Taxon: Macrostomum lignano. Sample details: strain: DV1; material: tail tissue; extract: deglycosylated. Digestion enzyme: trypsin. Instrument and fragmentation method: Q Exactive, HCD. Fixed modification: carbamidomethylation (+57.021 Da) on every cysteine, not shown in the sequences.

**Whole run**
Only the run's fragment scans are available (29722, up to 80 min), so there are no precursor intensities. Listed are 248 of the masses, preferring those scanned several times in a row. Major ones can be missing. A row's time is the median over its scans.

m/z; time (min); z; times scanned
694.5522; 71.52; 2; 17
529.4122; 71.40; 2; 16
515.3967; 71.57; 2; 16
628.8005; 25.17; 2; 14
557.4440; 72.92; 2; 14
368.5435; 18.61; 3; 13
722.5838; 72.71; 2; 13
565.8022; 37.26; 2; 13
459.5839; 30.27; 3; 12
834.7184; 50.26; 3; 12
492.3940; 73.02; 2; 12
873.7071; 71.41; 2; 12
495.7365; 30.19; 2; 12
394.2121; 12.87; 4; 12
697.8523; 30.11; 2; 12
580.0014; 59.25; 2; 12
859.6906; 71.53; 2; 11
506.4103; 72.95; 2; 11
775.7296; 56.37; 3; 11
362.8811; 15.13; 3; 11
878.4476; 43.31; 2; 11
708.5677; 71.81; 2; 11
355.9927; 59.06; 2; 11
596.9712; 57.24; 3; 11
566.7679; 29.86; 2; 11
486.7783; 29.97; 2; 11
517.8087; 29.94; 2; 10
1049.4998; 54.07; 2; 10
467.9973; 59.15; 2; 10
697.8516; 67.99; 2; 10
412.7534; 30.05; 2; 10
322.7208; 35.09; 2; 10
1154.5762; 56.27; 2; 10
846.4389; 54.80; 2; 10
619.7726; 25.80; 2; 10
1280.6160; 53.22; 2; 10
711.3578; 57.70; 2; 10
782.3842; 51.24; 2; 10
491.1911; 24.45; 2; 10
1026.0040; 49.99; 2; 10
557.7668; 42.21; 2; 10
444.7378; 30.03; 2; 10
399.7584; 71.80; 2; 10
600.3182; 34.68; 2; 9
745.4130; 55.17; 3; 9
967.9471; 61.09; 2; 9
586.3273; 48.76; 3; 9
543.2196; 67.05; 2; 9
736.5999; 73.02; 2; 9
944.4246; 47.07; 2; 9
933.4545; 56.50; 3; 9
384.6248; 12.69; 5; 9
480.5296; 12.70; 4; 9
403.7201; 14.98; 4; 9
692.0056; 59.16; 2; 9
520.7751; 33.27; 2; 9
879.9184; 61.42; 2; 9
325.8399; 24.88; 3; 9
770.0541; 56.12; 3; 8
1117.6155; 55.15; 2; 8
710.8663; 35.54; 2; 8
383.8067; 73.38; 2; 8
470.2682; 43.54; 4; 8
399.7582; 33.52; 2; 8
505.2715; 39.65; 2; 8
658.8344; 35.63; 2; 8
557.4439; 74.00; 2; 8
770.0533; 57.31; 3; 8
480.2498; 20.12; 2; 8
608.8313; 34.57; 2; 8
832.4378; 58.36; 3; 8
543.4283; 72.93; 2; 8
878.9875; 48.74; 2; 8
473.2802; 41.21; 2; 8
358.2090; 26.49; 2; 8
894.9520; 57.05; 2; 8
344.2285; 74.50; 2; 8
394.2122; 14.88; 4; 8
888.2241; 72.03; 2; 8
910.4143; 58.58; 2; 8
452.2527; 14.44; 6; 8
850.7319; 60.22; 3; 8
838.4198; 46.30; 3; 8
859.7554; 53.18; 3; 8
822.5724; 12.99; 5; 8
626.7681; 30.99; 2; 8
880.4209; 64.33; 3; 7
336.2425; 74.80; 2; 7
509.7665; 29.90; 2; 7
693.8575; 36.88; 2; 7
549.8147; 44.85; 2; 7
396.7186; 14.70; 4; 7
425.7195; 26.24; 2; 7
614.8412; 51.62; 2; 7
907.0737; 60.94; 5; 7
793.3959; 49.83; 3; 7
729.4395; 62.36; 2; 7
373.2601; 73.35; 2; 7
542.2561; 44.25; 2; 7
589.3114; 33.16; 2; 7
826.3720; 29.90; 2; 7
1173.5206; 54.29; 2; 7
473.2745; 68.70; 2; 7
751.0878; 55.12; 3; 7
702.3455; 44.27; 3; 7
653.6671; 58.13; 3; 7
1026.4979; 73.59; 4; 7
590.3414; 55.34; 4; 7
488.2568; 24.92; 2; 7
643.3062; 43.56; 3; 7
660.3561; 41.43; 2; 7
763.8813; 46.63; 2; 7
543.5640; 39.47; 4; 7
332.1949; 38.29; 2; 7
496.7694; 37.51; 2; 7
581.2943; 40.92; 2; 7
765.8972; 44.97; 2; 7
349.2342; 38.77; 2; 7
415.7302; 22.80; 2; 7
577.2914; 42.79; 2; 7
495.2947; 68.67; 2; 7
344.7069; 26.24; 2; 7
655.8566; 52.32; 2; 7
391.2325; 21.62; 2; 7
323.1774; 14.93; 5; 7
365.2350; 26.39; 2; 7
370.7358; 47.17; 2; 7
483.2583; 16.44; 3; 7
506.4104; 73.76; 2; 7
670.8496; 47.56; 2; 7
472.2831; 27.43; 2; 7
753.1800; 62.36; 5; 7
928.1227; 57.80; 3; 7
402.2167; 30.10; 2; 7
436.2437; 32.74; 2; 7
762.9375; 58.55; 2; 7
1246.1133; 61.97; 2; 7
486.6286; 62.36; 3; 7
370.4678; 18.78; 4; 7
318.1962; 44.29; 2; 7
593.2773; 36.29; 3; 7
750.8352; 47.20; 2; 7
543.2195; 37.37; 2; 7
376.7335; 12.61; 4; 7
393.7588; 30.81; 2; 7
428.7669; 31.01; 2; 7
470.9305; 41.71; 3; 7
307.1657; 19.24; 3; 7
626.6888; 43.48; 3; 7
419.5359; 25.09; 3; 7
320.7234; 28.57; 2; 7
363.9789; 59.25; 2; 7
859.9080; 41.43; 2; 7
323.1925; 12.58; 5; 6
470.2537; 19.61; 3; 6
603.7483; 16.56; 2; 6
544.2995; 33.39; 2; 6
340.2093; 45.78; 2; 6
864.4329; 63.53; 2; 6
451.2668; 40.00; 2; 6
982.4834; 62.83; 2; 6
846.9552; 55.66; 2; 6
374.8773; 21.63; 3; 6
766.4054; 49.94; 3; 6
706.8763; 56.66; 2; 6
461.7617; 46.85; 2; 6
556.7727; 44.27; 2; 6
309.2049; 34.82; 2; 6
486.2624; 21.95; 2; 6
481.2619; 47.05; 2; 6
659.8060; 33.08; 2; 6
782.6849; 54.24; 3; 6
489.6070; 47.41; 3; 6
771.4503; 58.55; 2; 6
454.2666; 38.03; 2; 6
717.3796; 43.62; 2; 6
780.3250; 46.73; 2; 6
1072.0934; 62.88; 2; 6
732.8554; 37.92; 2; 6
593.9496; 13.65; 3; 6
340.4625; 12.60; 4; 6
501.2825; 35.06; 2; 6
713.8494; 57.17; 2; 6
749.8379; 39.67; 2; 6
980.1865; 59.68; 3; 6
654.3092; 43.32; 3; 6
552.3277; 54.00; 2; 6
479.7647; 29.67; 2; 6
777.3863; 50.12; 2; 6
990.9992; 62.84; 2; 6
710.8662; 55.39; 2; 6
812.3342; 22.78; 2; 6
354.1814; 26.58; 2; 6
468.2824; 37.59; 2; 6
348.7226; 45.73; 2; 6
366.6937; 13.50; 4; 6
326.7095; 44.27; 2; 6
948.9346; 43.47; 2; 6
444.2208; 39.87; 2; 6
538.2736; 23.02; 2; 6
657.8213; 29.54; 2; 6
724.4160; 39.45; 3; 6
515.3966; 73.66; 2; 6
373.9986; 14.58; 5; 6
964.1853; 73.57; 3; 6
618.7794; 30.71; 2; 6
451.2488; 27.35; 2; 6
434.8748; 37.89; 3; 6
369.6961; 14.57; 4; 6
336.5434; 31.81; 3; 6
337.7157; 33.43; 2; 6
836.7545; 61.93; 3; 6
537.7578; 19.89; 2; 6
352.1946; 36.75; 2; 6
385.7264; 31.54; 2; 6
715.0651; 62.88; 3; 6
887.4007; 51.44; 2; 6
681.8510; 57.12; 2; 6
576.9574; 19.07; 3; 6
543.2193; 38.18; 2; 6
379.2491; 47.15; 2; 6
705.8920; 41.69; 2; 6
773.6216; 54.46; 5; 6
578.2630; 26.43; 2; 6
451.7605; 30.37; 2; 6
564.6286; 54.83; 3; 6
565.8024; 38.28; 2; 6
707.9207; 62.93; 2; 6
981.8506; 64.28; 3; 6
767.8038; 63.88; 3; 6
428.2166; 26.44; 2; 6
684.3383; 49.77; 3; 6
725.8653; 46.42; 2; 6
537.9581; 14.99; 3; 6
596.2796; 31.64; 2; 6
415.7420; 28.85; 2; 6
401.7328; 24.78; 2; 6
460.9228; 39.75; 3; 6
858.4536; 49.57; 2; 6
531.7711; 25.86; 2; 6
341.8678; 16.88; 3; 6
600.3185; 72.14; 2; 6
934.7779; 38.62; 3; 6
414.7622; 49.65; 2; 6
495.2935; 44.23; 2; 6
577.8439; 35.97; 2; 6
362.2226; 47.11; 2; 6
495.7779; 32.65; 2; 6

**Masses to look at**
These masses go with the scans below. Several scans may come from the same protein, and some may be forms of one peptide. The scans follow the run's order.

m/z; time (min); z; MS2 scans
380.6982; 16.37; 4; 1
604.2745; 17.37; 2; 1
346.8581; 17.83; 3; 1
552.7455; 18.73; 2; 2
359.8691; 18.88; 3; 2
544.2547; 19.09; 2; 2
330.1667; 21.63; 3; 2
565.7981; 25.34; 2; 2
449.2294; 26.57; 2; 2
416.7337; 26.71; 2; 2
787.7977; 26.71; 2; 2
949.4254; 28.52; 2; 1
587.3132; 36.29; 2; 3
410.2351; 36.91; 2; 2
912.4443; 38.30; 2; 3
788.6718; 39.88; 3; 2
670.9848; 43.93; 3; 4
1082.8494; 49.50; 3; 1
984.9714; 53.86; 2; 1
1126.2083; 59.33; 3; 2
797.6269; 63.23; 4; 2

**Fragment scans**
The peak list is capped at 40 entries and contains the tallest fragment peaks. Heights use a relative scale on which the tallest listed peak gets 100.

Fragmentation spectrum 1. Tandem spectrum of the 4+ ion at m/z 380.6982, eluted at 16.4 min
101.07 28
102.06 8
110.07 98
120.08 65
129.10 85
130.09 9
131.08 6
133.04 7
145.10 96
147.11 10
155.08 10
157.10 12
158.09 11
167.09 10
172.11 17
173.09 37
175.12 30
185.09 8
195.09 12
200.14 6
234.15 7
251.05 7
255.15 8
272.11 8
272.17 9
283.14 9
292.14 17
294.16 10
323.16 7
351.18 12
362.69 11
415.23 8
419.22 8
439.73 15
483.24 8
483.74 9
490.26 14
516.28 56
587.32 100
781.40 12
Peak identities: y1+ (147.11) | y2+ (234.15) | y4+ (419.22) | y5+ (516.28) | y8++ (415.23) | y1-H2O+ (129.10) | y1-NH3+ (130.09) | y3-NH3++ (173.09) | b2-NH3+ (272.11) | a1+ (133.04) | PGQ internal (283.14) | imm(Q) (101.07) | imm(F) (120.08)
ID: CKPGTFNAKPGQSK
ID confidence: 0.90
Source protein: MACPF domain-containing protein (BOX15_Mlig022132g2, A0A267E1U5)

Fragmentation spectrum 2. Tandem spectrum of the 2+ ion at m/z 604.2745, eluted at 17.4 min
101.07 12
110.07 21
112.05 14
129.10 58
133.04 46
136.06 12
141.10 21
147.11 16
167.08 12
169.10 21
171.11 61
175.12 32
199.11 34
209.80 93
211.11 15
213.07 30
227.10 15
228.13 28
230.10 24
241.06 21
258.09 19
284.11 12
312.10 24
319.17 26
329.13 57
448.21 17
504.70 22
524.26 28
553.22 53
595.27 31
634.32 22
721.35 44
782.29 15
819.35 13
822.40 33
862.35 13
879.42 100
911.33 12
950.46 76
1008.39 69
Peak identities: y1+ (175.12) | y3+ (319.17) | y4+ (448.21) | y6+ (634.32) | y7+ (721.35) | y8+ (822.40) | y9+ (879.42) | y10+ (950.46) | y11++ (524.26) | b2+ (258.09) | b3+ (329.13) | a1+ (133.04) | a2+ (230.10) | p-H2O++ (595.27) | PA-CO internal (141.10) | PA internal (169.10)
ID: CPAGTSSVEGSR
ID confidence: 0.99
Source protein: MACPF domain-containing protein (BOX15_Mlig022132g2, A0A267E1U5)

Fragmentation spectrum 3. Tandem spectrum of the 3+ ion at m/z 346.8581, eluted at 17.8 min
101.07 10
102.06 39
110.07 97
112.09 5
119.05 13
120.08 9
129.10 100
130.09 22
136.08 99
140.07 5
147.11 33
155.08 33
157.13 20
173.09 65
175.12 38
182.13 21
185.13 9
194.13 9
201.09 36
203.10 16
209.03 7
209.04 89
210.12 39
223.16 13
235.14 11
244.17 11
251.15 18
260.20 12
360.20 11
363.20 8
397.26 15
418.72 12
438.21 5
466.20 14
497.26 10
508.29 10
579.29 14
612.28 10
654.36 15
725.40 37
Peak identities: y1+ (147.11) | y2+ (260.20) | y3+ (397.26) | y5+ (654.36) | y6+ (725.40) | y6++ (363.20) | b2+ (185.13) | y1-H2O+ (129.10) | y1-NH3+ (130.09) | y4-NH3+ (508.29) | y7-H2O++ (418.72) | a2+ (157.13) | AEQH internal (466.20) | imm(Q) (101.07) | imm(E) (102.06) | imm(H) (110.07)
ID: IAEAEQHIK
ID confidence: 0.99
Source protein: Gamma-soluble NSF attachment protein (A0A1I8GZT8)

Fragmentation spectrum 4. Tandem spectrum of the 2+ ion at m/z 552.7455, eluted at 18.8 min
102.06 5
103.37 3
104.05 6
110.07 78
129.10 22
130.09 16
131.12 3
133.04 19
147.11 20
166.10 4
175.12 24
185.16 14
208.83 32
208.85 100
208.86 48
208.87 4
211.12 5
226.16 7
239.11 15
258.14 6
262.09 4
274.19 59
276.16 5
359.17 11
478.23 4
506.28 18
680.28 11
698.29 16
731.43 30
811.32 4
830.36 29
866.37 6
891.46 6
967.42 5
Peak identities: y1+ (147.11) | y2+ (276.16) | y4+ (478.23) | y7+ (866.37) | y8+ (967.42) | b2+ (239.11) | b6+ (698.29) | y1-H2O+ (129.10) | y1-NH3+ (130.09) | y2-H2O+ (258.14) | b6-H2O+ (680.28) | b7-H2O+ (811.32) | a2+ (211.12) | imm(E) (102.06) | imm(M) (104.05) | imm(H) (110.07) | imm(C(cam)) (133.04)
ID: HTCVEAMEK
ID confidence: 0.99
Source protein: Glutamine synthetase (A0A1I8GI57)

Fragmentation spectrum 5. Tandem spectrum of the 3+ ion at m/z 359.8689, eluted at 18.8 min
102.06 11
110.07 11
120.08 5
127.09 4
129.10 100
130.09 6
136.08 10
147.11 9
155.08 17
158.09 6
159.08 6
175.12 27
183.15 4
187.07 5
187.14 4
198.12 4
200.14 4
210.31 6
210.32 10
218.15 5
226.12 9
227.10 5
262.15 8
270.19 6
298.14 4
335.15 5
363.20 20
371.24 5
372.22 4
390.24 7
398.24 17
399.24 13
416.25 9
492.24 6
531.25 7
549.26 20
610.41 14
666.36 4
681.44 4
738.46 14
Peak identities: y1+ (175.12) | y2+ (262.15) | y3+ (363.20) | y4+ (492.24) | y5+ (549.26) | b4+ (416.25) | y1-NH3+ (158.09) | y5-H2O+ (531.25) | b2-H2O+ (198.12) | b4-H2O+ (398.24) | imm(E) (102.06)
ID: KSVTLGETSR
ID confidence: 0.99
Source protein: UPAR/Ly6 domain-containing protein (BOX15_Mlig026439g1, A0A267DFP4)

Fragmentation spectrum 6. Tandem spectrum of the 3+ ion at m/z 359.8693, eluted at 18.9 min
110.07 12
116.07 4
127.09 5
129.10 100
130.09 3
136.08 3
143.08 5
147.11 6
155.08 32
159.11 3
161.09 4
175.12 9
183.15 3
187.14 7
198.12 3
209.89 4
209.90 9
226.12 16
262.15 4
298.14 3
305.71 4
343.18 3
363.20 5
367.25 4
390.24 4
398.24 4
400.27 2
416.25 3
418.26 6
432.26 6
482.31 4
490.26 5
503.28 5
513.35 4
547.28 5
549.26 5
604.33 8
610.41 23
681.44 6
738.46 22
Same precursor as scan 5 and at about the same time. Recurring here: scan 5's b4+, y1+, y2+, y3+ and y5+.
Peak identities: y1+ (175.12) | y2+ (262.15) | y3+ (363.20) | y5+ (549.26) | b4+ (416.25) | b2-H2O+ (198.12) | b4-H2O+ (398.24)
ID: KSVTLGETSR
ID confidence: 0.90
Source protein: UPAR/Ly6 domain-containing protein (BOX15_Mlig026439g1, A0A267DFP4)

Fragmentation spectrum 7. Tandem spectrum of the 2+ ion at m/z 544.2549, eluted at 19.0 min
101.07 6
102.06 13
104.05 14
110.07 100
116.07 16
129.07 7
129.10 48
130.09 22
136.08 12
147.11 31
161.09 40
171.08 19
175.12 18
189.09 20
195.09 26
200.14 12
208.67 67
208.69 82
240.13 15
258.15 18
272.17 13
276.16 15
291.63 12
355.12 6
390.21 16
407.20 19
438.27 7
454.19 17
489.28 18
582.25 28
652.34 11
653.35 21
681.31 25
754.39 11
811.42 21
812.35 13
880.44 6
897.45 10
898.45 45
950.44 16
Peak identities: y1+ (147.11) | y2+ (276.16) | y3+ (407.20) | y8+ (950.44) | b2+ (195.09) | b3+ (355.12) | b4+ (454.19) | b5+ (582.25) | b5++ (291.63) | b6+ (681.31) | b7+ (812.35) | y1-H2O+ (129.10) | y1-NH3+ (130.09) | y2-H2O+ (258.15) | imm(Q) (101.07) | imm(E) (102.06) | imm(M) (104.05) | imm(H) (110.07)
ID: HGCVQVMEK
ID confidence: 0.99
Source protein: Glutamine synthetase (A0A1I8GI57)

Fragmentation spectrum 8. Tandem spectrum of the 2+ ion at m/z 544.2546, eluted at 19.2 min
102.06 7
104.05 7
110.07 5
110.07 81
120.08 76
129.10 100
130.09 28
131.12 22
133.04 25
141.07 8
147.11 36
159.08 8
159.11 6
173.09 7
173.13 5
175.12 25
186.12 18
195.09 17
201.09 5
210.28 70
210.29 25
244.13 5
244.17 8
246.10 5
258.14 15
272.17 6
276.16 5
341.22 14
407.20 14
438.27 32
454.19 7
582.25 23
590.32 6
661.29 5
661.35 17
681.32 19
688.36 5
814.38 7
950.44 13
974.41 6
The same precursor as scan 7 and at about the same time. The peaks in common include that scan's b2+, b4+, b5+, b6+, y1+, y2+, y3+ and y8+.
Peak identities: y1+ (147.11) | y2+ (276.16) | y3+ (407.20) | y8+ (950.44) | b2+ (195.09) | b4+ (454.19) | b5+ (582.25) | b6+ (681.32) | y1-H2O+ (129.10) | y1-NH3+ (130.09) | y2-H2O+ (258.14) | imm(E) (102.06) | imm(M) (104.05) | imm(H) (110.07) | imm(C(cam)) (133.04)
ID: HGCVQVMEK
ID confidence: 0.99
Source protein: Glutamine synthetase (A0A1I8GI57)

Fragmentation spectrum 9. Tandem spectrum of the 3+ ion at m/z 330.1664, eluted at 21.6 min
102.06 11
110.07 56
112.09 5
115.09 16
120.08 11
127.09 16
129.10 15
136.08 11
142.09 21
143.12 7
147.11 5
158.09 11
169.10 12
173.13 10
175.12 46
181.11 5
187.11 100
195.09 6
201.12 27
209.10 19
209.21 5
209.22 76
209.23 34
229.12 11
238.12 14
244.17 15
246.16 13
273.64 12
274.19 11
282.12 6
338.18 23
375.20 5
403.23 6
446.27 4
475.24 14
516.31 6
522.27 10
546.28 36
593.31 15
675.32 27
Peak identities: y1+ (175.12) | y2+ (338.18) | y3+ (475.24) | y3++ (238.12) | y4+ (546.28) | y4++ (273.64) | y5+ (675.32) | y1-NH3+ (158.09) | a2+ (187.11) | AH-CO internal (181.11) | VE-CO internal (201.12) | AH internal (209.10) | VE internal (229.12) | imm(E) (102.06) | imm(H) (110.07) | imm(R-NH3) (112.09) | imm(Y) (136.08)
ID: DVVEAHYR
ID confidence: 0.99
Source protein: Glutamine synthetase (A0A1I8GI57)

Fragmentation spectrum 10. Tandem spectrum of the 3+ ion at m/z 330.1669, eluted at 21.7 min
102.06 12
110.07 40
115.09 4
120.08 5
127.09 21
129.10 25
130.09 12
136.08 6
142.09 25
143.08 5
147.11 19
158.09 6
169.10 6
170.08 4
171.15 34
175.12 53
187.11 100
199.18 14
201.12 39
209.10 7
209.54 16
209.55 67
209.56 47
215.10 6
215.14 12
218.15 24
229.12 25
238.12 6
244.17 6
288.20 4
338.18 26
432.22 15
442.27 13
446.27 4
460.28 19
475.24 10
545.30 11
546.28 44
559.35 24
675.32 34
The same precursor as scan 9 and at about the same time. Recurring here: that scan's y1+, y2+, y3+, y3++, y4+ and y5+.
Peak identities: y1+ (175.12) | y2+ (338.18) | y3+ (475.24) | y3++ (238.12) | y4+ (546.28) | y5+ (675.32) | b2+ (215.10) | y1-NH3+ (158.09) | a2+ (187.11) | imm(E) (102.06) | imm(H) (110.07) | imm(Y) (136.08)
ID: DVVEAHYR
ID confidence: 0.99
Source protein: Glutamine synthetase (A0A1I8GI57)

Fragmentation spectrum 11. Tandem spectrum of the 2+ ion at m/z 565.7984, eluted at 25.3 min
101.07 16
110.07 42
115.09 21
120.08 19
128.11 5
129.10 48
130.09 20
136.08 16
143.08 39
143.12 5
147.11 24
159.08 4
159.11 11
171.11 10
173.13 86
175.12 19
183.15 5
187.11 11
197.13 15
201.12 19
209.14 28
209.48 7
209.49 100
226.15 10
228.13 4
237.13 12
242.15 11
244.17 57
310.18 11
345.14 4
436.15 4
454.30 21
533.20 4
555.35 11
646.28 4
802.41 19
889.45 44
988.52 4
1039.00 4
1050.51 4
Peak identities: y1+ (147.11) | y2+ (244.17) | y4+ (454.30) | y5+ (555.35) | y7+ (802.41) | y8+ (889.45) | y9+ (988.52) | b2+ (143.08) | b3+ (242.15) | y1-H2O+ (129.10) | y1-NH3+ (130.09) | y2-H2O+ (226.15) | a2+ (115.09) | SSCT internal (436.15)
ID: AAVSSCTPIPK
ID confidence: 0.99
Source protein: UPAR/Ly6 domain-containing protein (BOX15_Mlig026439g1, A0A267DFP4)

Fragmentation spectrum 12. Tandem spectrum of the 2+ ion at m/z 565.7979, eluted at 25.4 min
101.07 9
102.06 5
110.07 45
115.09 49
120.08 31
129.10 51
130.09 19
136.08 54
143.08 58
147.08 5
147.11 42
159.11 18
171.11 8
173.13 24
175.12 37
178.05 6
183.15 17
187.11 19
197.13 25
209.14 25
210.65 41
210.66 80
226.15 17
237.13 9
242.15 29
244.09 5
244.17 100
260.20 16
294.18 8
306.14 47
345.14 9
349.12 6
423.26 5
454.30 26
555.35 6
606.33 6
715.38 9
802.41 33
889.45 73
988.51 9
Same precursor as scan 11 and at about the same time. Recurring here: that scan's b3+, y1+, y2+, y4+, y5+, y7+, y8+ and y9+.
Peak identities: y1+ (147.11) | y2+ (244.17) | y4+ (454.30) | y5+ (555.35) | y6+ (715.38) | y7+ (802.41) | y8+ (889.45) | y9+ (988.51) | b2+ (143.08) | b3+ (242.15) | y1-H2O+ (129.10) | y1-NH3+ (130.09) | y2-H2O+ (226.15) | a2+ (115.09) | VS-CO internal (159.11) | AV internal (171.11) | VS internal (187.11) | SCT internal (349.12)
ID: AAVSSCTPIPK
ID confidence: 0.99
Source protein: UPAR/Ly6 domain-containing protein (BOX15_Mlig026439g1, A0A267DFP4)

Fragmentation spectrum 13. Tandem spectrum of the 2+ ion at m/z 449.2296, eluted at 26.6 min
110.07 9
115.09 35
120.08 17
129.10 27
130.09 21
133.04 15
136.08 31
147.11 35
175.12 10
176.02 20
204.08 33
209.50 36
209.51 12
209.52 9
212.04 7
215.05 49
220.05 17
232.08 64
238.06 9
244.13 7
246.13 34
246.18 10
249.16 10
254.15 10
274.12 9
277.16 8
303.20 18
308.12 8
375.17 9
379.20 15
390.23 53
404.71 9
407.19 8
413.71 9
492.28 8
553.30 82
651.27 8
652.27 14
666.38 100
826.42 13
Peak identities: y1+ (147.11) | y2+ (246.18) | y3+ (303.20) | y4+ (390.23) | y5+ (553.30) | y5++ (277.16) | y6+ (666.38) | y7+ (826.42) | y7++ (413.71) | b2+ (232.08) | b6+ (652.27) | y1-H2O+ (129.10) | y1-NH3+ (130.09) | y7-H2O++ (404.71) | a2+ (204.08) | SGV internal (244.13) | CL-CO internal (246.13) | CL internal (274.12) | YSG internal (308.12) | YSGV internal (407.19) | imm(C(cam)) (133.04) | imm(Y) (136.08)
ID: ACLYSGVK
ID confidence: 0.99
Source protein: Glutamine synthetase (A0A1I8GI57)

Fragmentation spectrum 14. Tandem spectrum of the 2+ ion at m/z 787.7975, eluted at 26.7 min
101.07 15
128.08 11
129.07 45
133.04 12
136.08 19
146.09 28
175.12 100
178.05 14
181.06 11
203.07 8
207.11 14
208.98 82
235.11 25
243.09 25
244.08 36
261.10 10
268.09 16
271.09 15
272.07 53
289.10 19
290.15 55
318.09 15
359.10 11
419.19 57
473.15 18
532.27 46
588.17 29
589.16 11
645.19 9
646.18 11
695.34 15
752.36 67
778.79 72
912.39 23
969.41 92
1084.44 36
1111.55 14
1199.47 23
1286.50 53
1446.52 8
Peak identities: y1+ (175.12) | y2+ (290.15) | y3+ (419.19) | y4+ (532.27) | y5+ (695.34) | y6+ (752.36) | y7+ (912.39) | y8+ (969.41) | y9+ (1084.44) | y10+ (1199.47) | y11+ (1286.50) | y12+ (1446.52) | b2+ (289.10) | b2-H2O+ (271.09) | b2-NH3+ (272.07) | b3-NH3+ (359.10) | b4-H2O+ (473.15) | b5-H2O+ (588.17) | b5-NH3+ (589.16) | b6-H2O+ (645.19) | b6-NH3+ (646.18) | a1+ (101.07) | a2+ (261.10) | p-H2O++ (778.79) | SD internal (203.07) | SDD internal (318.09) | imm(C(cam)) (133.04) | imm(Y) (136.08)
ID: QCSDDGCGYIEDR
ID confidence: 0.85
Other contenders: QCSDDGCGYLEDR - 0.15
Source protein: Glutamine synthetase (A0A1I8GI57)

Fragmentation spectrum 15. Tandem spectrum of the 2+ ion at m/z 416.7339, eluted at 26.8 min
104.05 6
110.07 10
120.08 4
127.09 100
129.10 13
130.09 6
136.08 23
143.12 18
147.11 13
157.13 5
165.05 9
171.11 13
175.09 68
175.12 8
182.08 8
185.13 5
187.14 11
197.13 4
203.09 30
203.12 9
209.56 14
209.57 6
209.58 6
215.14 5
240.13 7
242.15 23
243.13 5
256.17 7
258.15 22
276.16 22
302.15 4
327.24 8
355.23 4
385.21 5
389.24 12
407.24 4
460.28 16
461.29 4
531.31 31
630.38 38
Peak identities: y1+ (147.11) | y2+ (276.16) | y3+ (389.24) | y4+ (460.28) | y5+ (531.31) | y6+ (630.38) | b2+ (203.09) | b3+ (302.15) | y1-H2O+ (129.10) | y1-NH3+ (130.09) | y2-H2O+ (258.15) | a2+ (175.09) | VA-CO internal (143.12) | AI-CO internal (157.13) | VA internal (171.11) | AI internal (185.13) | IE-CO internal (215.14) | VAA internal (242.15) | IE internal (243.13) | AAI internal (256.17) | VAAI internal (355.23) | AAIE internal (385.21) | imm(M) (104.05)
ID: AMVAAIEK
ID confidence: 0.99
Source protein: Glutamine synthetase (A0A1I8GI57)

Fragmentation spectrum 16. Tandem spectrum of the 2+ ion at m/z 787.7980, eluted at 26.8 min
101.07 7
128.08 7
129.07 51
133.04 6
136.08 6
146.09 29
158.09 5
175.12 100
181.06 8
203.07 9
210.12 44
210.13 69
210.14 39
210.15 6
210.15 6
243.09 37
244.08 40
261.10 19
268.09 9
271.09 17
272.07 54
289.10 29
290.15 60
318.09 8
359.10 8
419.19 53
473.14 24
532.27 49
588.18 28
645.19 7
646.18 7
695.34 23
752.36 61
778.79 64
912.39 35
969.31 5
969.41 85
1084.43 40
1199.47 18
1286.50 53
The same precursor as scan 14 and at about the same time. The peaks in common include that scan's y4+, y5+, y6+, y7+, y8+, y9+, y10+ and y11+.
Peak identities: y1+ (175.12) | y2+ (290.15) | y3+ (419.19) | y4+ (532.27) | y5+ (695.34) | y6+ (752.36) | y7+ (912.39) | y8+ (969.41) | y9+ (1084.43) | y10+ (1199.47) | y11+ (1286.50) | b2+ (289.10) | y1-NH3+ (158.09) | b2-H2O+ (271.09) | b2-NH3+ (272.07) | b3-NH3+ (359.10) | b4-H2O+ (473.14) | b5-H2O+ (588.18) | b6-H2O+ (645.19) | b6-NH3+ (646.18) | a1+ (101.07) | a2+ (261.10) | p-H2O++ (778.79) | SD internal (203.07) | SDD internal (318.09) | imm(C(cam)) (133.04) | imm(Y) (136.08)
ID: QCSDDGCGYIEDR
ID confidence: 0.85
Other contenders: QCSDDGCGYLEDR - 0.15
Source protein: Glutamine synthetase (A0A1I8GI57)

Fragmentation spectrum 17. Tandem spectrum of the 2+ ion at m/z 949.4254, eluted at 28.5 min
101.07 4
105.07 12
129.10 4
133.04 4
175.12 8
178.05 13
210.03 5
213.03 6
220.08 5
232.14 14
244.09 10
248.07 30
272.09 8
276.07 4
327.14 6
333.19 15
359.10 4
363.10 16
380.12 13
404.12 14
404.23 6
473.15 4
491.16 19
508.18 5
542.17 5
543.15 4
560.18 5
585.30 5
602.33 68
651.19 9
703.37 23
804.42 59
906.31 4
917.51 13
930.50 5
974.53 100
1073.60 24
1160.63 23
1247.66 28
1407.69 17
Peak identities: y1+ (175.12) | y2+ (232.14) | y3+ (333.19) | y4+ (404.23) | y6+ (602.33) | y7+ (703.37) | y8+ (804.42) | y9+ (917.51) | y10+ (974.53) | y11+ (1073.60) | y12+ (1160.63) | y13+ (1247.66) | y14+ (1407.69) | b2+ (248.07) | b3+ (363.10) | b4+ (491.16) | b5+ (651.19) | y6-NH3+ (585.30) | b4-H2O+ (473.15) | b8-H2O+ (906.31) | a2+ (220.08) | DQ internal (244.09) | CD internal (276.07) | CDQ internal (404.12) | imm(Q) (101.07) | imm(C(cam)) (133.04)
ID: SCDQCSSVGITTPTATGR
ID confidence: 0.99
Source protein: UPAR/Ly6 domain-containing protein (BOX15_Mlig026439g1, A0A267DFP4)

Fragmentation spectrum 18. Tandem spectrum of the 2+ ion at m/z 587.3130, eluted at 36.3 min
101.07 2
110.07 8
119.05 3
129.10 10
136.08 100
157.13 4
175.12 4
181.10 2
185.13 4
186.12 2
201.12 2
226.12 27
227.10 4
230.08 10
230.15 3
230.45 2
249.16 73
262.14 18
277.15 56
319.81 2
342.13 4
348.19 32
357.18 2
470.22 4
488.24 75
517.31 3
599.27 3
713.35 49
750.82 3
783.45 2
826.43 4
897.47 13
Peak identities: y2+ (262.14) | y4+ (488.24) | y6+ (713.35) | y6++ (357.18) | y7+ (826.43) | y8+ (897.47) | b2+ (277.15) | b3+ (348.19) | b7+ (783.45) | y1-H2O+ (129.10) | y4-H2O+ (470.22) | y5-NH3+ (599.27) | a2+ (249.16) | LA-CO internal (157.13) | LA internal (185.13) | PQ internal (226.12) | PE internal (227.10) | PED internal (342.13) | imm(Q) (101.07) | imm(Y) (136.08)
ID: YLALPQPEDK
ID confidence: 0.99
Source protein: Glutamine synthetase (A0A1I8GI57)

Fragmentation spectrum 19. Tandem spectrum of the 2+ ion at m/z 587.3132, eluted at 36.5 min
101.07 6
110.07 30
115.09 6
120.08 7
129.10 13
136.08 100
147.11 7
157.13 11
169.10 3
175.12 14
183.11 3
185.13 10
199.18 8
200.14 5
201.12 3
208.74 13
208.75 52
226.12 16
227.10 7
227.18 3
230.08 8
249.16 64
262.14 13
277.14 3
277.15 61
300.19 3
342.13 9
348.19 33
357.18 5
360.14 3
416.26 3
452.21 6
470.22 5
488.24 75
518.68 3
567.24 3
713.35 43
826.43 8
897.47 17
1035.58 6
The same precursor as scan 18 and at about the same time. The peaks in common include that scan's b2+, b3+, y2+, y4+, y6+, y6++, y7+ and y8+.
Peak identities: y1+ (147.11) | y2+ (262.14) | y4+ (488.24) | y6+ (713.35) | y6++ (357.18) | y7+ (826.43) | y8+ (897.47) | b2+ (277.15) | b3+ (348.19) | y1-H2O+ (129.10) | y4-H2O+ (470.22) | a2+ (249.16) | LA-CO internal (157.13) | LA internal (185.13) | PQ internal (226.12) | PE internal (227.10) | PED internal (342.13) | PQPE internal (452.21) | PQPED internal (567.24) | imm(Q) (101.07) | imm(Y) (136.08)
ID: YLALPQPEDK
ID confidence: 0.99
Source protein: Glutamine synthetase (A0A1I8GI57)

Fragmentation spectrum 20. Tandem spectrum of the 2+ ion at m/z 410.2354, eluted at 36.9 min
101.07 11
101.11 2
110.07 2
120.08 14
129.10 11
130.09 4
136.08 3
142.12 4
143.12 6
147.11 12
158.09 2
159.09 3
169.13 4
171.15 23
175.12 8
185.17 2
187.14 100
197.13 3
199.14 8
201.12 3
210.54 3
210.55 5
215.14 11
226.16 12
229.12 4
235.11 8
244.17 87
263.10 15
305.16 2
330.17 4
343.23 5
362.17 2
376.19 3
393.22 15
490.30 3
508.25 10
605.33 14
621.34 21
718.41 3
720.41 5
Peak identities: y1+ (147.11) | y2+ (244.17) | y3+ (343.23) | y4+ (490.30) | y5+ (605.33) | y6+ (718.41) | b2+ (215.14) | b3+ (330.17) | y1-H2O+ (129.10) | y1-NH3+ (130.09) | y2-H2O+ (226.16) | b2-H2O+ (197.13) | a2+ (187.14) | LD-CO internal (201.12) | LD internal (229.12) | DF-CO internal (235.11) | DF internal (263.10) | DFV internal (362.17) | LDF internal (376.19) | imm(K) (101.11) | imm(F) (120.08)
ID: TLDFVPK
ID confidence: 0.99
Source protein: Glutamine synthetase (A0A1I8GI57)

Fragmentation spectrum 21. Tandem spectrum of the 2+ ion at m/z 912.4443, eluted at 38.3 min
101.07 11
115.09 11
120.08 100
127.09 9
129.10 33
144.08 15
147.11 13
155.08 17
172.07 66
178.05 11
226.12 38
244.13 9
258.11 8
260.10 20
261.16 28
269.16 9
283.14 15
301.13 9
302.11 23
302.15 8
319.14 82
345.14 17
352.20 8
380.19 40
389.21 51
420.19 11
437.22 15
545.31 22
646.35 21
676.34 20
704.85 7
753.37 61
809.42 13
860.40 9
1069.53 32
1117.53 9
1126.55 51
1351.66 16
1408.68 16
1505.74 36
Peak identities: y1+ (147.11) | y2+ (261.16) | y4+ (389.21) | y6+ (545.31) | y7+ (646.35) | y8+ (809.42) | y10+ (1069.53) | y11+ (1126.55) | y13+ (1351.66) | y13++ (676.34) | y14+ (1408.68) | y14++ (704.85) | y15+ (1505.74) | y15++ (753.37) | b2+ (172.07) | b3+ (319.14) | y1-H2O+ (129.10) | y2-NH3+ (244.13) | b3-H2O+ (301.13) | b3-NH3+ (302.11) | a2+ (144.08) | PG-CO internal (127.09) | PG internal (155.08) | PQ internal (226.12) | GPQ internal (283.14) | GFP internal (302.15) | PGPQ internal (380.19) | PGPQG internal (437.22) | imm(Q) (101.07) | imm(F) (120.08)
ID: NGFPGPQGPYYTGVGANK
ID confidence: 0.99
Source protein: Glutamine synthetase (A0A1I8GI57)

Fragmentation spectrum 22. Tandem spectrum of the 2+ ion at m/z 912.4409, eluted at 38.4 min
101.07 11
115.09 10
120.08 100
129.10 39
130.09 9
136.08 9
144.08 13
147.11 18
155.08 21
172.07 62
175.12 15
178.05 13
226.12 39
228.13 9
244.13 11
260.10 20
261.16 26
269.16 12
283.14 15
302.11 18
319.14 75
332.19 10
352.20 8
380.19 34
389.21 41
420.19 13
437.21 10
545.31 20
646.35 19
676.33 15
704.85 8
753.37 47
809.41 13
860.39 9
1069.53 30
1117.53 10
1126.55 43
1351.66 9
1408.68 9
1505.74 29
Same precursor as scan 21 and at about the same time. The peaks in common include that scan's y10+, y11+, y13+, y13++, y14+, y14++, y15+ and y15++.
Peak identities: y1+ (147.11) | y2+ (261.16) | y3+ (332.19) | y4+ (389.21) | y6+ (545.31) | y7+ (646.35) | y8+ (809.41) | y10+ (1069.53) | y11+ (1126.55) | y13+ (1351.66) | y13++ (676.33) | y14+ (1408.68) | y14++ (704.85) | y15+ (1505.74) | y15++ (753.37) | b2+ (172.07) | b3+ (319.14) | y1-H2O+ (129.10) | y1-NH3+ (130.09) | y2-NH3+ (244.13) | b3-NH3+ (302.11) | a2+ (144.08) | PG internal (155.08) | PQ internal (226.12) | VGA internal (228.13) | GPQ internal (283.14) | PGPQ internal (380.19) | PGPQG internal (437.21) | imm(Q) (101.07) | imm(F) (120.08) | imm(Y) (136.08)
ID: NGFPGPQGPYYTGVGANK
ID confidence: 0.99
Source protein: Glutamine synthetase (A0A1I8GI57)

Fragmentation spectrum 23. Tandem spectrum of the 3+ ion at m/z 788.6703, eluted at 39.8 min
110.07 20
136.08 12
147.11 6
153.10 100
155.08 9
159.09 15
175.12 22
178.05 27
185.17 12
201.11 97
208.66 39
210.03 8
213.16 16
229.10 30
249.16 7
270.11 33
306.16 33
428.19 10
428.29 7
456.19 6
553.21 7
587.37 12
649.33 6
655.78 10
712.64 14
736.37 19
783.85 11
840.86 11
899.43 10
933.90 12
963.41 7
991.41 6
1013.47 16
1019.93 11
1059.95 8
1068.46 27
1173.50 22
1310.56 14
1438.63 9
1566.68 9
Peak identities: y1+ (175.12) | y2+ (306.16) | y5+ (649.33) | y6+ (736.37) | y7+ (899.43) | y8+ (1013.47) | y9+ (1173.50) | y10+ (1310.56) | y10++ (655.78) | y12+ (1438.63) | y14+ (1566.68) | y14++ (783.85) | y15++ (840.86) | y16++ (933.90) | y17++ (991.41) | y18++ (1019.93) | y19++ (1068.46) | y19+++ (712.64) | b2+ (229.10) | y19-NH3++ (1059.95) | a2+ (201.11) | PG internal (155.08) | PGD internal (270.11) | PGDW internal (456.19) | imm(H) (110.07) | imm(Y) (136.08) | imm(W) (159.09)
ID: PMPGDWNGAGAHCNYSTLEMR
ID confidence: 0.99
Source protein: Glutamine synthetase (A0A1I8GI57)

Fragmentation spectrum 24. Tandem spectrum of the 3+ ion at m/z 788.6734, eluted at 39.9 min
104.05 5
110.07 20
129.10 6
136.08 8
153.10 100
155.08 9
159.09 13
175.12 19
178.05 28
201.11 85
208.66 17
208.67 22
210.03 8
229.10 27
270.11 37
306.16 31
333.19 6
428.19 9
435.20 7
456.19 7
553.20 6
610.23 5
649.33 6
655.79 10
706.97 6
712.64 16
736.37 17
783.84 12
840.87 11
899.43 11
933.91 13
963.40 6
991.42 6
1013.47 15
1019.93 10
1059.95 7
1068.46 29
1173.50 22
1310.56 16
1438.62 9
The same precursor as scan 23 and at about the same time. Shared peaks include scan 23's y12+, y14++, y15++, y16++, y17++, y18++, y19++ and y19+++.
Peak identities: y1+ (175.12) | y2+ (306.16) | y3+ (435.20) | y5+ (649.33) | y6+ (736.37) | y7+ (899.43) | y8+ (1013.47) | y9+ (1173.50) | y10+ (1310.56) | y10++ (655.79) | y12+ (1438.62) | y14++ (783.84) | y15++ (840.87) | y16++ (933.91) | y17++ (991.42) | y18++ (1019.93) | y19++ (1068.46) | y19+++ (712.64) | b2+ (229.10) | y19-NH3++ (1059.95) | a2+ (201.11) | PG internal (155.08) | PGD internal (270.11) | PGDW internal (456.19) | imm(M) (104.05) | imm(H) (110.07) | imm(Y) (136.08) | imm(W) (159.09)
ID: PMPGDWNGAGAHCNYSTLEMR
ID confidence: 0.99
Source protein: Glutamine synthetase (A0A1I8GI57)

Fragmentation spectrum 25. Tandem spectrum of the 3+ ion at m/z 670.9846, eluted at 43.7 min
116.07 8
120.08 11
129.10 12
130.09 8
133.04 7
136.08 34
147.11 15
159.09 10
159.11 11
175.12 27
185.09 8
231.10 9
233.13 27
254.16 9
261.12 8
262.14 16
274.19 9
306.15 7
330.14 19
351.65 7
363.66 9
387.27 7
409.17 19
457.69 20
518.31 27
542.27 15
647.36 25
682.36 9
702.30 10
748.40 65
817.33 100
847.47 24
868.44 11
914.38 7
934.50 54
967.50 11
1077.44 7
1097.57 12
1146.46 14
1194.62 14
Peak identities: y1+ (175.12) | y2+ (274.19) | y3+ (387.27) | y4+ (518.31) | y5+ (647.36) | y6+ (748.40) | y7+ (847.47) | y8+ (934.50) | y9+ (1097.57) | y10+ (1194.62) | b2+ (254.16) | b5+ (542.27) | b6+ (702.30) | b6++ (351.65) | b7+ (817.33) | b7++ (409.17) | b8+ (914.38) | b8++ (457.69) | b9+ (1077.44) | b10-H2O+ (1146.46) | PS internal (185.09) | TE internal (231.10) | PY-CO internal (233.13) | PY internal (261.12) | imm(C(cam)) (133.04) | imm(Y) (136.08)
ID: RPSSNCDPYSVTEMLVR
ID confidence: 0.99
Source protein: a variant or close relative of Glutamine synthetase (A0A1I8GI57)

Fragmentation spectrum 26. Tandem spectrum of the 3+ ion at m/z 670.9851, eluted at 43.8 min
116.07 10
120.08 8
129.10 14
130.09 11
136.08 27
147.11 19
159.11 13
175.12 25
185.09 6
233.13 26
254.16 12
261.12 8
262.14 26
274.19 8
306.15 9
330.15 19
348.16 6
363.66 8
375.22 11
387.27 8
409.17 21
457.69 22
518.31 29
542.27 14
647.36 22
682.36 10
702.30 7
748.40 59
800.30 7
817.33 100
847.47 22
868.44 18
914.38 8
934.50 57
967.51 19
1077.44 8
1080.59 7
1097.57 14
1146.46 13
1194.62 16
Same precursor as scan 25 and at about the same time. Recurring here: that scan's y3+, y4+, y5+, y6+, y7+, y8+, y9+ and y10+.
Peak identities: y1+ (175.12) | y2+ (274.19) | y3+ (387.27) | y4+ (518.31) | y5+ (647.36) | y6+ (748.40) | y7+ (847.47) | y8+ (934.50) | y9+ (1097.57) | y10+ (1194.62) | b2+ (254.16) | b5+ (542.27) | b6+ (702.30) | b7+ (817.33) | b7++ (409.17) | b8+ (914.38) | b8++ (457.69) | b9+ (1077.44) | b7-NH3+ (800.30) | b10-H2O+ (1146.46) | PS internal (185.09) | PY-CO internal (233.13) | PY internal (261.12) | PYS-H2O internal (330.15) | PYS internal (348.16) | imm(Y) (136.08)
ID: RPSSNCDPYSVTEMLVR
ID confidence: 0.99
Source protein: a variant or close relative of Glutamine synthetase (A0A1I8GI57)

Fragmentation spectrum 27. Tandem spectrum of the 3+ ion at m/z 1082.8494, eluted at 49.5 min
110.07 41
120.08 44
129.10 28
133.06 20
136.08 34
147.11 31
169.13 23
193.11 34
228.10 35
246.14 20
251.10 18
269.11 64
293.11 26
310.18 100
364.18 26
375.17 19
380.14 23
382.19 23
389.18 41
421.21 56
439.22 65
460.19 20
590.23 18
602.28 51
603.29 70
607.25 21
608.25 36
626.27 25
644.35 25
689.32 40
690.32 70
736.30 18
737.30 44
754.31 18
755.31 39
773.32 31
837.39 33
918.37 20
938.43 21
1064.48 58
Peak identities: nothing assigned
ID: unidentified

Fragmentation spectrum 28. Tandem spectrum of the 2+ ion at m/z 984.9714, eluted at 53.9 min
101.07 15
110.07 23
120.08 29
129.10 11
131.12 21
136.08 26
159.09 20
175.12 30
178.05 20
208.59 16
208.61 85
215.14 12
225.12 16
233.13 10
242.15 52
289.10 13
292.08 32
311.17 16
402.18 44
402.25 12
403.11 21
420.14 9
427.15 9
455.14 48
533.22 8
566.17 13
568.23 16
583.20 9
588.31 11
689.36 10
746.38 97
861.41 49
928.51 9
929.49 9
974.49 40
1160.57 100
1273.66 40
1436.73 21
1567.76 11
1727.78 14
Peak identities: y1+ (175.12) | y3+ (402.25) | y5+ (588.31) | y6+ (689.36) | y7+ (746.38) | y8+ (861.41) | y9+ (974.49) | y10+ (1160.57) | y11+ (1273.66) | y12+ (1436.73) | y13+ (1567.76) | y14+ (1727.78) | b2+ (242.15) | b3+ (402.18) | b4+ (533.22) | b2-NH3+ (225.12) | QC internal (289.10) | CM internal (292.08) | QCM internal (420.14) | CMY internal (455.14) | CMYI internal (568.23) | QCMY internal (583.20) | imm(Q) (101.07) | imm(Y) (136.08) | imm(W) (159.09)
ID: IQCMYIWIDGTGENLR
ID confidence: 0.99
Source protein: Glutamine synthetase (A0A1I8GI57)

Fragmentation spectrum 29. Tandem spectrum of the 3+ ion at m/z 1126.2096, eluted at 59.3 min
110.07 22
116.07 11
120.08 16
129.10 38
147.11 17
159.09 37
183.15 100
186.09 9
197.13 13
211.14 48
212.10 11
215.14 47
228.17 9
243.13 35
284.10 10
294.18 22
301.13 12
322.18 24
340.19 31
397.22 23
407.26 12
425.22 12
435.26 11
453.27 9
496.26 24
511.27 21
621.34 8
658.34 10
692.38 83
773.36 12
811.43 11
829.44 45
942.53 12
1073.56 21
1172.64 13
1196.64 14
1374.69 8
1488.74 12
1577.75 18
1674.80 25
Peak identities: y1+ (147.11) | y2+ (294.18) | y3+ (425.22) | y4+ (496.26) | y6+ (692.38) | y7+ (829.44) | y8+ (942.53) | y9+ (1073.56) | y10+ (1172.64) | y12+ (1374.69) | y13+ (1488.74) | y15+ (1674.80) | b2+ (243.13) | b3+ (340.19) | b4+ (453.27) | y1-H2O+ (129.10) | b3-H2O+ (322.18) | b4-H2O+ (435.26) | b5-H2O+ (621.34) | a2+ (215.14) | LP-CO internal (183.15) | GQ internal (186.09) | PV internal (197.13) | LP internal (211.14) | WN internal (301.13) | PIW internal (397.22) | PIWN internal (511.27) | PIWNF internal (658.34) | PIWNFD internal (773.36) | imm(H) (110.07) | imm(F) (120.08) | imm(W) (159.09)
ID: ELPIWNFDGSSTGQAVGENSDVMIHPVAMFK
ID confidence: 0.99
Source protein: Glutamine synthetase (A0A1I8GI57)

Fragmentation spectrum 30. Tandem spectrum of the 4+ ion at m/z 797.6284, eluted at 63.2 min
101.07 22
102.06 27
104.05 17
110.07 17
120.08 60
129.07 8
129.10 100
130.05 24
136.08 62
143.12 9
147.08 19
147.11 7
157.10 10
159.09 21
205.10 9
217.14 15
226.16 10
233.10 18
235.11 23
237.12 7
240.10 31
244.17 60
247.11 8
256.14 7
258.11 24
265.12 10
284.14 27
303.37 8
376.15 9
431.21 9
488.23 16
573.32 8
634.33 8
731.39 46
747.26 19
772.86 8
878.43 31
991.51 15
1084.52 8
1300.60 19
Peak identities: y1+ (147.11) | y2+ (244.17) | y5+ (634.33) | y6+ (731.39) | y9+ (1084.52) | y11+ (1300.60) | y13++ (772.86) | b7+ (878.43) | b8+ (991.51) | y1-H2O+ (129.10) | y2-H2O+ (226.16) | b7-NH3++ (431.21) | a2+ (235.11) | TM-CO internal (205.10) | TM internal (233.10) | YT-CO internal (237.12) | EQ-H2O internal (240.10) | YT-H2O internal (247.11) | PW-CO internal (256.14) | EQ internal (258.11) | YT internal (265.12) | PW internal (284.14) | PWFG internal (488.23) | imm(Q) (101.07) | imm(E) (102.06) | imm(M) (104.05) | imm(H) (110.07) | imm(F) (120.08) | imm(Y) (136.08) | imm(W) (159.09)
ID: DFKPWFGIEQEYTMLDTDTHPFGWPK with an M+2 precursor
ID confidence: 0.90
Source protein: Glutamine synthetase (A0A1I8GI57)

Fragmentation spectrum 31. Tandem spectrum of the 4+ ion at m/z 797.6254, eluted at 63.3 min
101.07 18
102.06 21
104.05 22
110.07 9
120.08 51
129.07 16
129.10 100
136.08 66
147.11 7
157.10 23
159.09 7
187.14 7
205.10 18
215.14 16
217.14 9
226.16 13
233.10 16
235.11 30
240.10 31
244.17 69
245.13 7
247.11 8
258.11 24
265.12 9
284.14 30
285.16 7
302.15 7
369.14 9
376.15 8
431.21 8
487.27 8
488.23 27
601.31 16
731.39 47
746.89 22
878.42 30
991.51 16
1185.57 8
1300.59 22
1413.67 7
Peak identities: y1+ (147.11) | y2+ (244.17) | y4+ (487.27) | y6+ (731.39) | y10+ (1185.57) | y11+ (1300.59) | y12+ (1413.67) | b7+ (878.42) | b8+ (991.51) | y1-H2O+ (129.10) | y2-H2O+ (226.16) | a2+ (235.11) | TM-CO internal (205.10) | ML-CO internal (217.14) | TM internal (233.10) | EQ-H2O internal (240.10) | ML internal (245.13) | YT-H2O internal (247.11) | EQ internal (258.11) | YT internal (265.12) | PW internal (284.14) | PFG internal (302.15) | PWF internal (431.21) | PWFG internal (488.23) | PWFGI internal (601.31) | imm(Q) (101.07) | imm(E) (102.06) | imm(M) (104.05) | imm(H) (110.07) | imm(F) (120.08) | imm(Y) (136.08) | imm(W) (159.09)
ID: DFKPWFGIEQEYTMLDTDTHPFGWPK with an M+2 precursor
ID confidence: 0.90
Source protein: Glutamine synthetase (A0A1I8GI57)

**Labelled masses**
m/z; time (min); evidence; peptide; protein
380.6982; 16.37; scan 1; CKPGTFNAKPGQSK; MACPF domain-containing protein (A0A267E1U5)
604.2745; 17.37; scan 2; CPAGTSSVEGSR; MACPF domain-containing protein (A0A267E1U5)
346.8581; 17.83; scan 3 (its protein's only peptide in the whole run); IAEAEQHIK; Gamma-soluble NSF attachment protein (A0A1I8GZT8) (rests on one peptide)
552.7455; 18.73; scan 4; HTCVEAMEK; Glutamine synthetase (A0A1I8GI57)
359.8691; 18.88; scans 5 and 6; KSVTLGETSR; UPAR/Ly6 domain-containing protein (A0A267DFP4)
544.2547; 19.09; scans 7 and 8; HGCVQVMEK; Glutamine synthetase (A0A1I8GI57)
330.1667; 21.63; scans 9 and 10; DVVEAHYR; Glutamine synthetase (A0A1I8GI57)
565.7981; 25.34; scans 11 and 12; AAVSSCTPIPK; UPAR/Ly6 domain-containing protein (A0A267DFP4)
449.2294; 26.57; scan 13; ACLYSGVK; Glutamine synthetase (A0A1I8GI57)
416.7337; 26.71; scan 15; AMVAAIEK; Glutamine synthetase (A0A1I8GI57)
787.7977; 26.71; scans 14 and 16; QCSDDGCGYIEDR; Glutamine synthetase (A0A1I8GI57)
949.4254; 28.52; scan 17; SCDQCSSVGITTPTATGR; UPAR/Ly6 domain-containing protein (A0A267DFP4)
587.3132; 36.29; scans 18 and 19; YLALPQPEDK; Glutamine synthetase (A0A1I8GI57)
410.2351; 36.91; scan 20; TLDFVPK; Glutamine synthetase (A0A1I8GI57)
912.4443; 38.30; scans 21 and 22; NGFPGPQGPYYTGVGANK; Glutamine synthetase (A0A1I8GI57)
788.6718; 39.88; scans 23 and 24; PMPGDWNGAGAHCNYSTLEMR; Glutamine synthetase (A0A1I8GI57)
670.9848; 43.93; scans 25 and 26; RPSSNCDPYSVTEMLVR; a variant or close relative of Glutamine synthetase (A0A1I8GI57)
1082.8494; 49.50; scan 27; unlabelled; -
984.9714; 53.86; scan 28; IQCMYIWIDGTGENLR; Glutamine synthetase (A0A1I8GI57)
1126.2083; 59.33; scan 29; ELPIWNFDGSSTGQAVGENSDVMIHPVAMFK; Glutamine synthetase (A0A1I8GI57)
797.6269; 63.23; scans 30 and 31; DFKPWFGIEQEYTMLDTDTHPFGWPK with an M+2 precursor; Glutamine synthetase (A0A1I8GI57)

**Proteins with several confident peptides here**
- Scans 1 and 2: 2 peptides of MACPF domain-containing protein (BOX15_Mlig022132g2, A0A267E1U5). These scans cover residues 1076-1089 and 1159-1170 of its 1678 residues.
- Scans 4, 7, 8, 9, 10, 13, 14, 15, 16, 18, 19, 20, 21, 22, 23, 24, 25, 26, 28, 29, 30 and 31: 14 peptides of Glutamine synthetase (A0A1I8GI57) or of its close relatives.
- Scans 5, 6, 11, 12 and 17: 3 peptides of UPAR/Ly6 domain-containing protein (BOX15_Mlig026439g1, A0A267DFP4). These scans cover residues 36-53 and 57-77 of its 115 residues.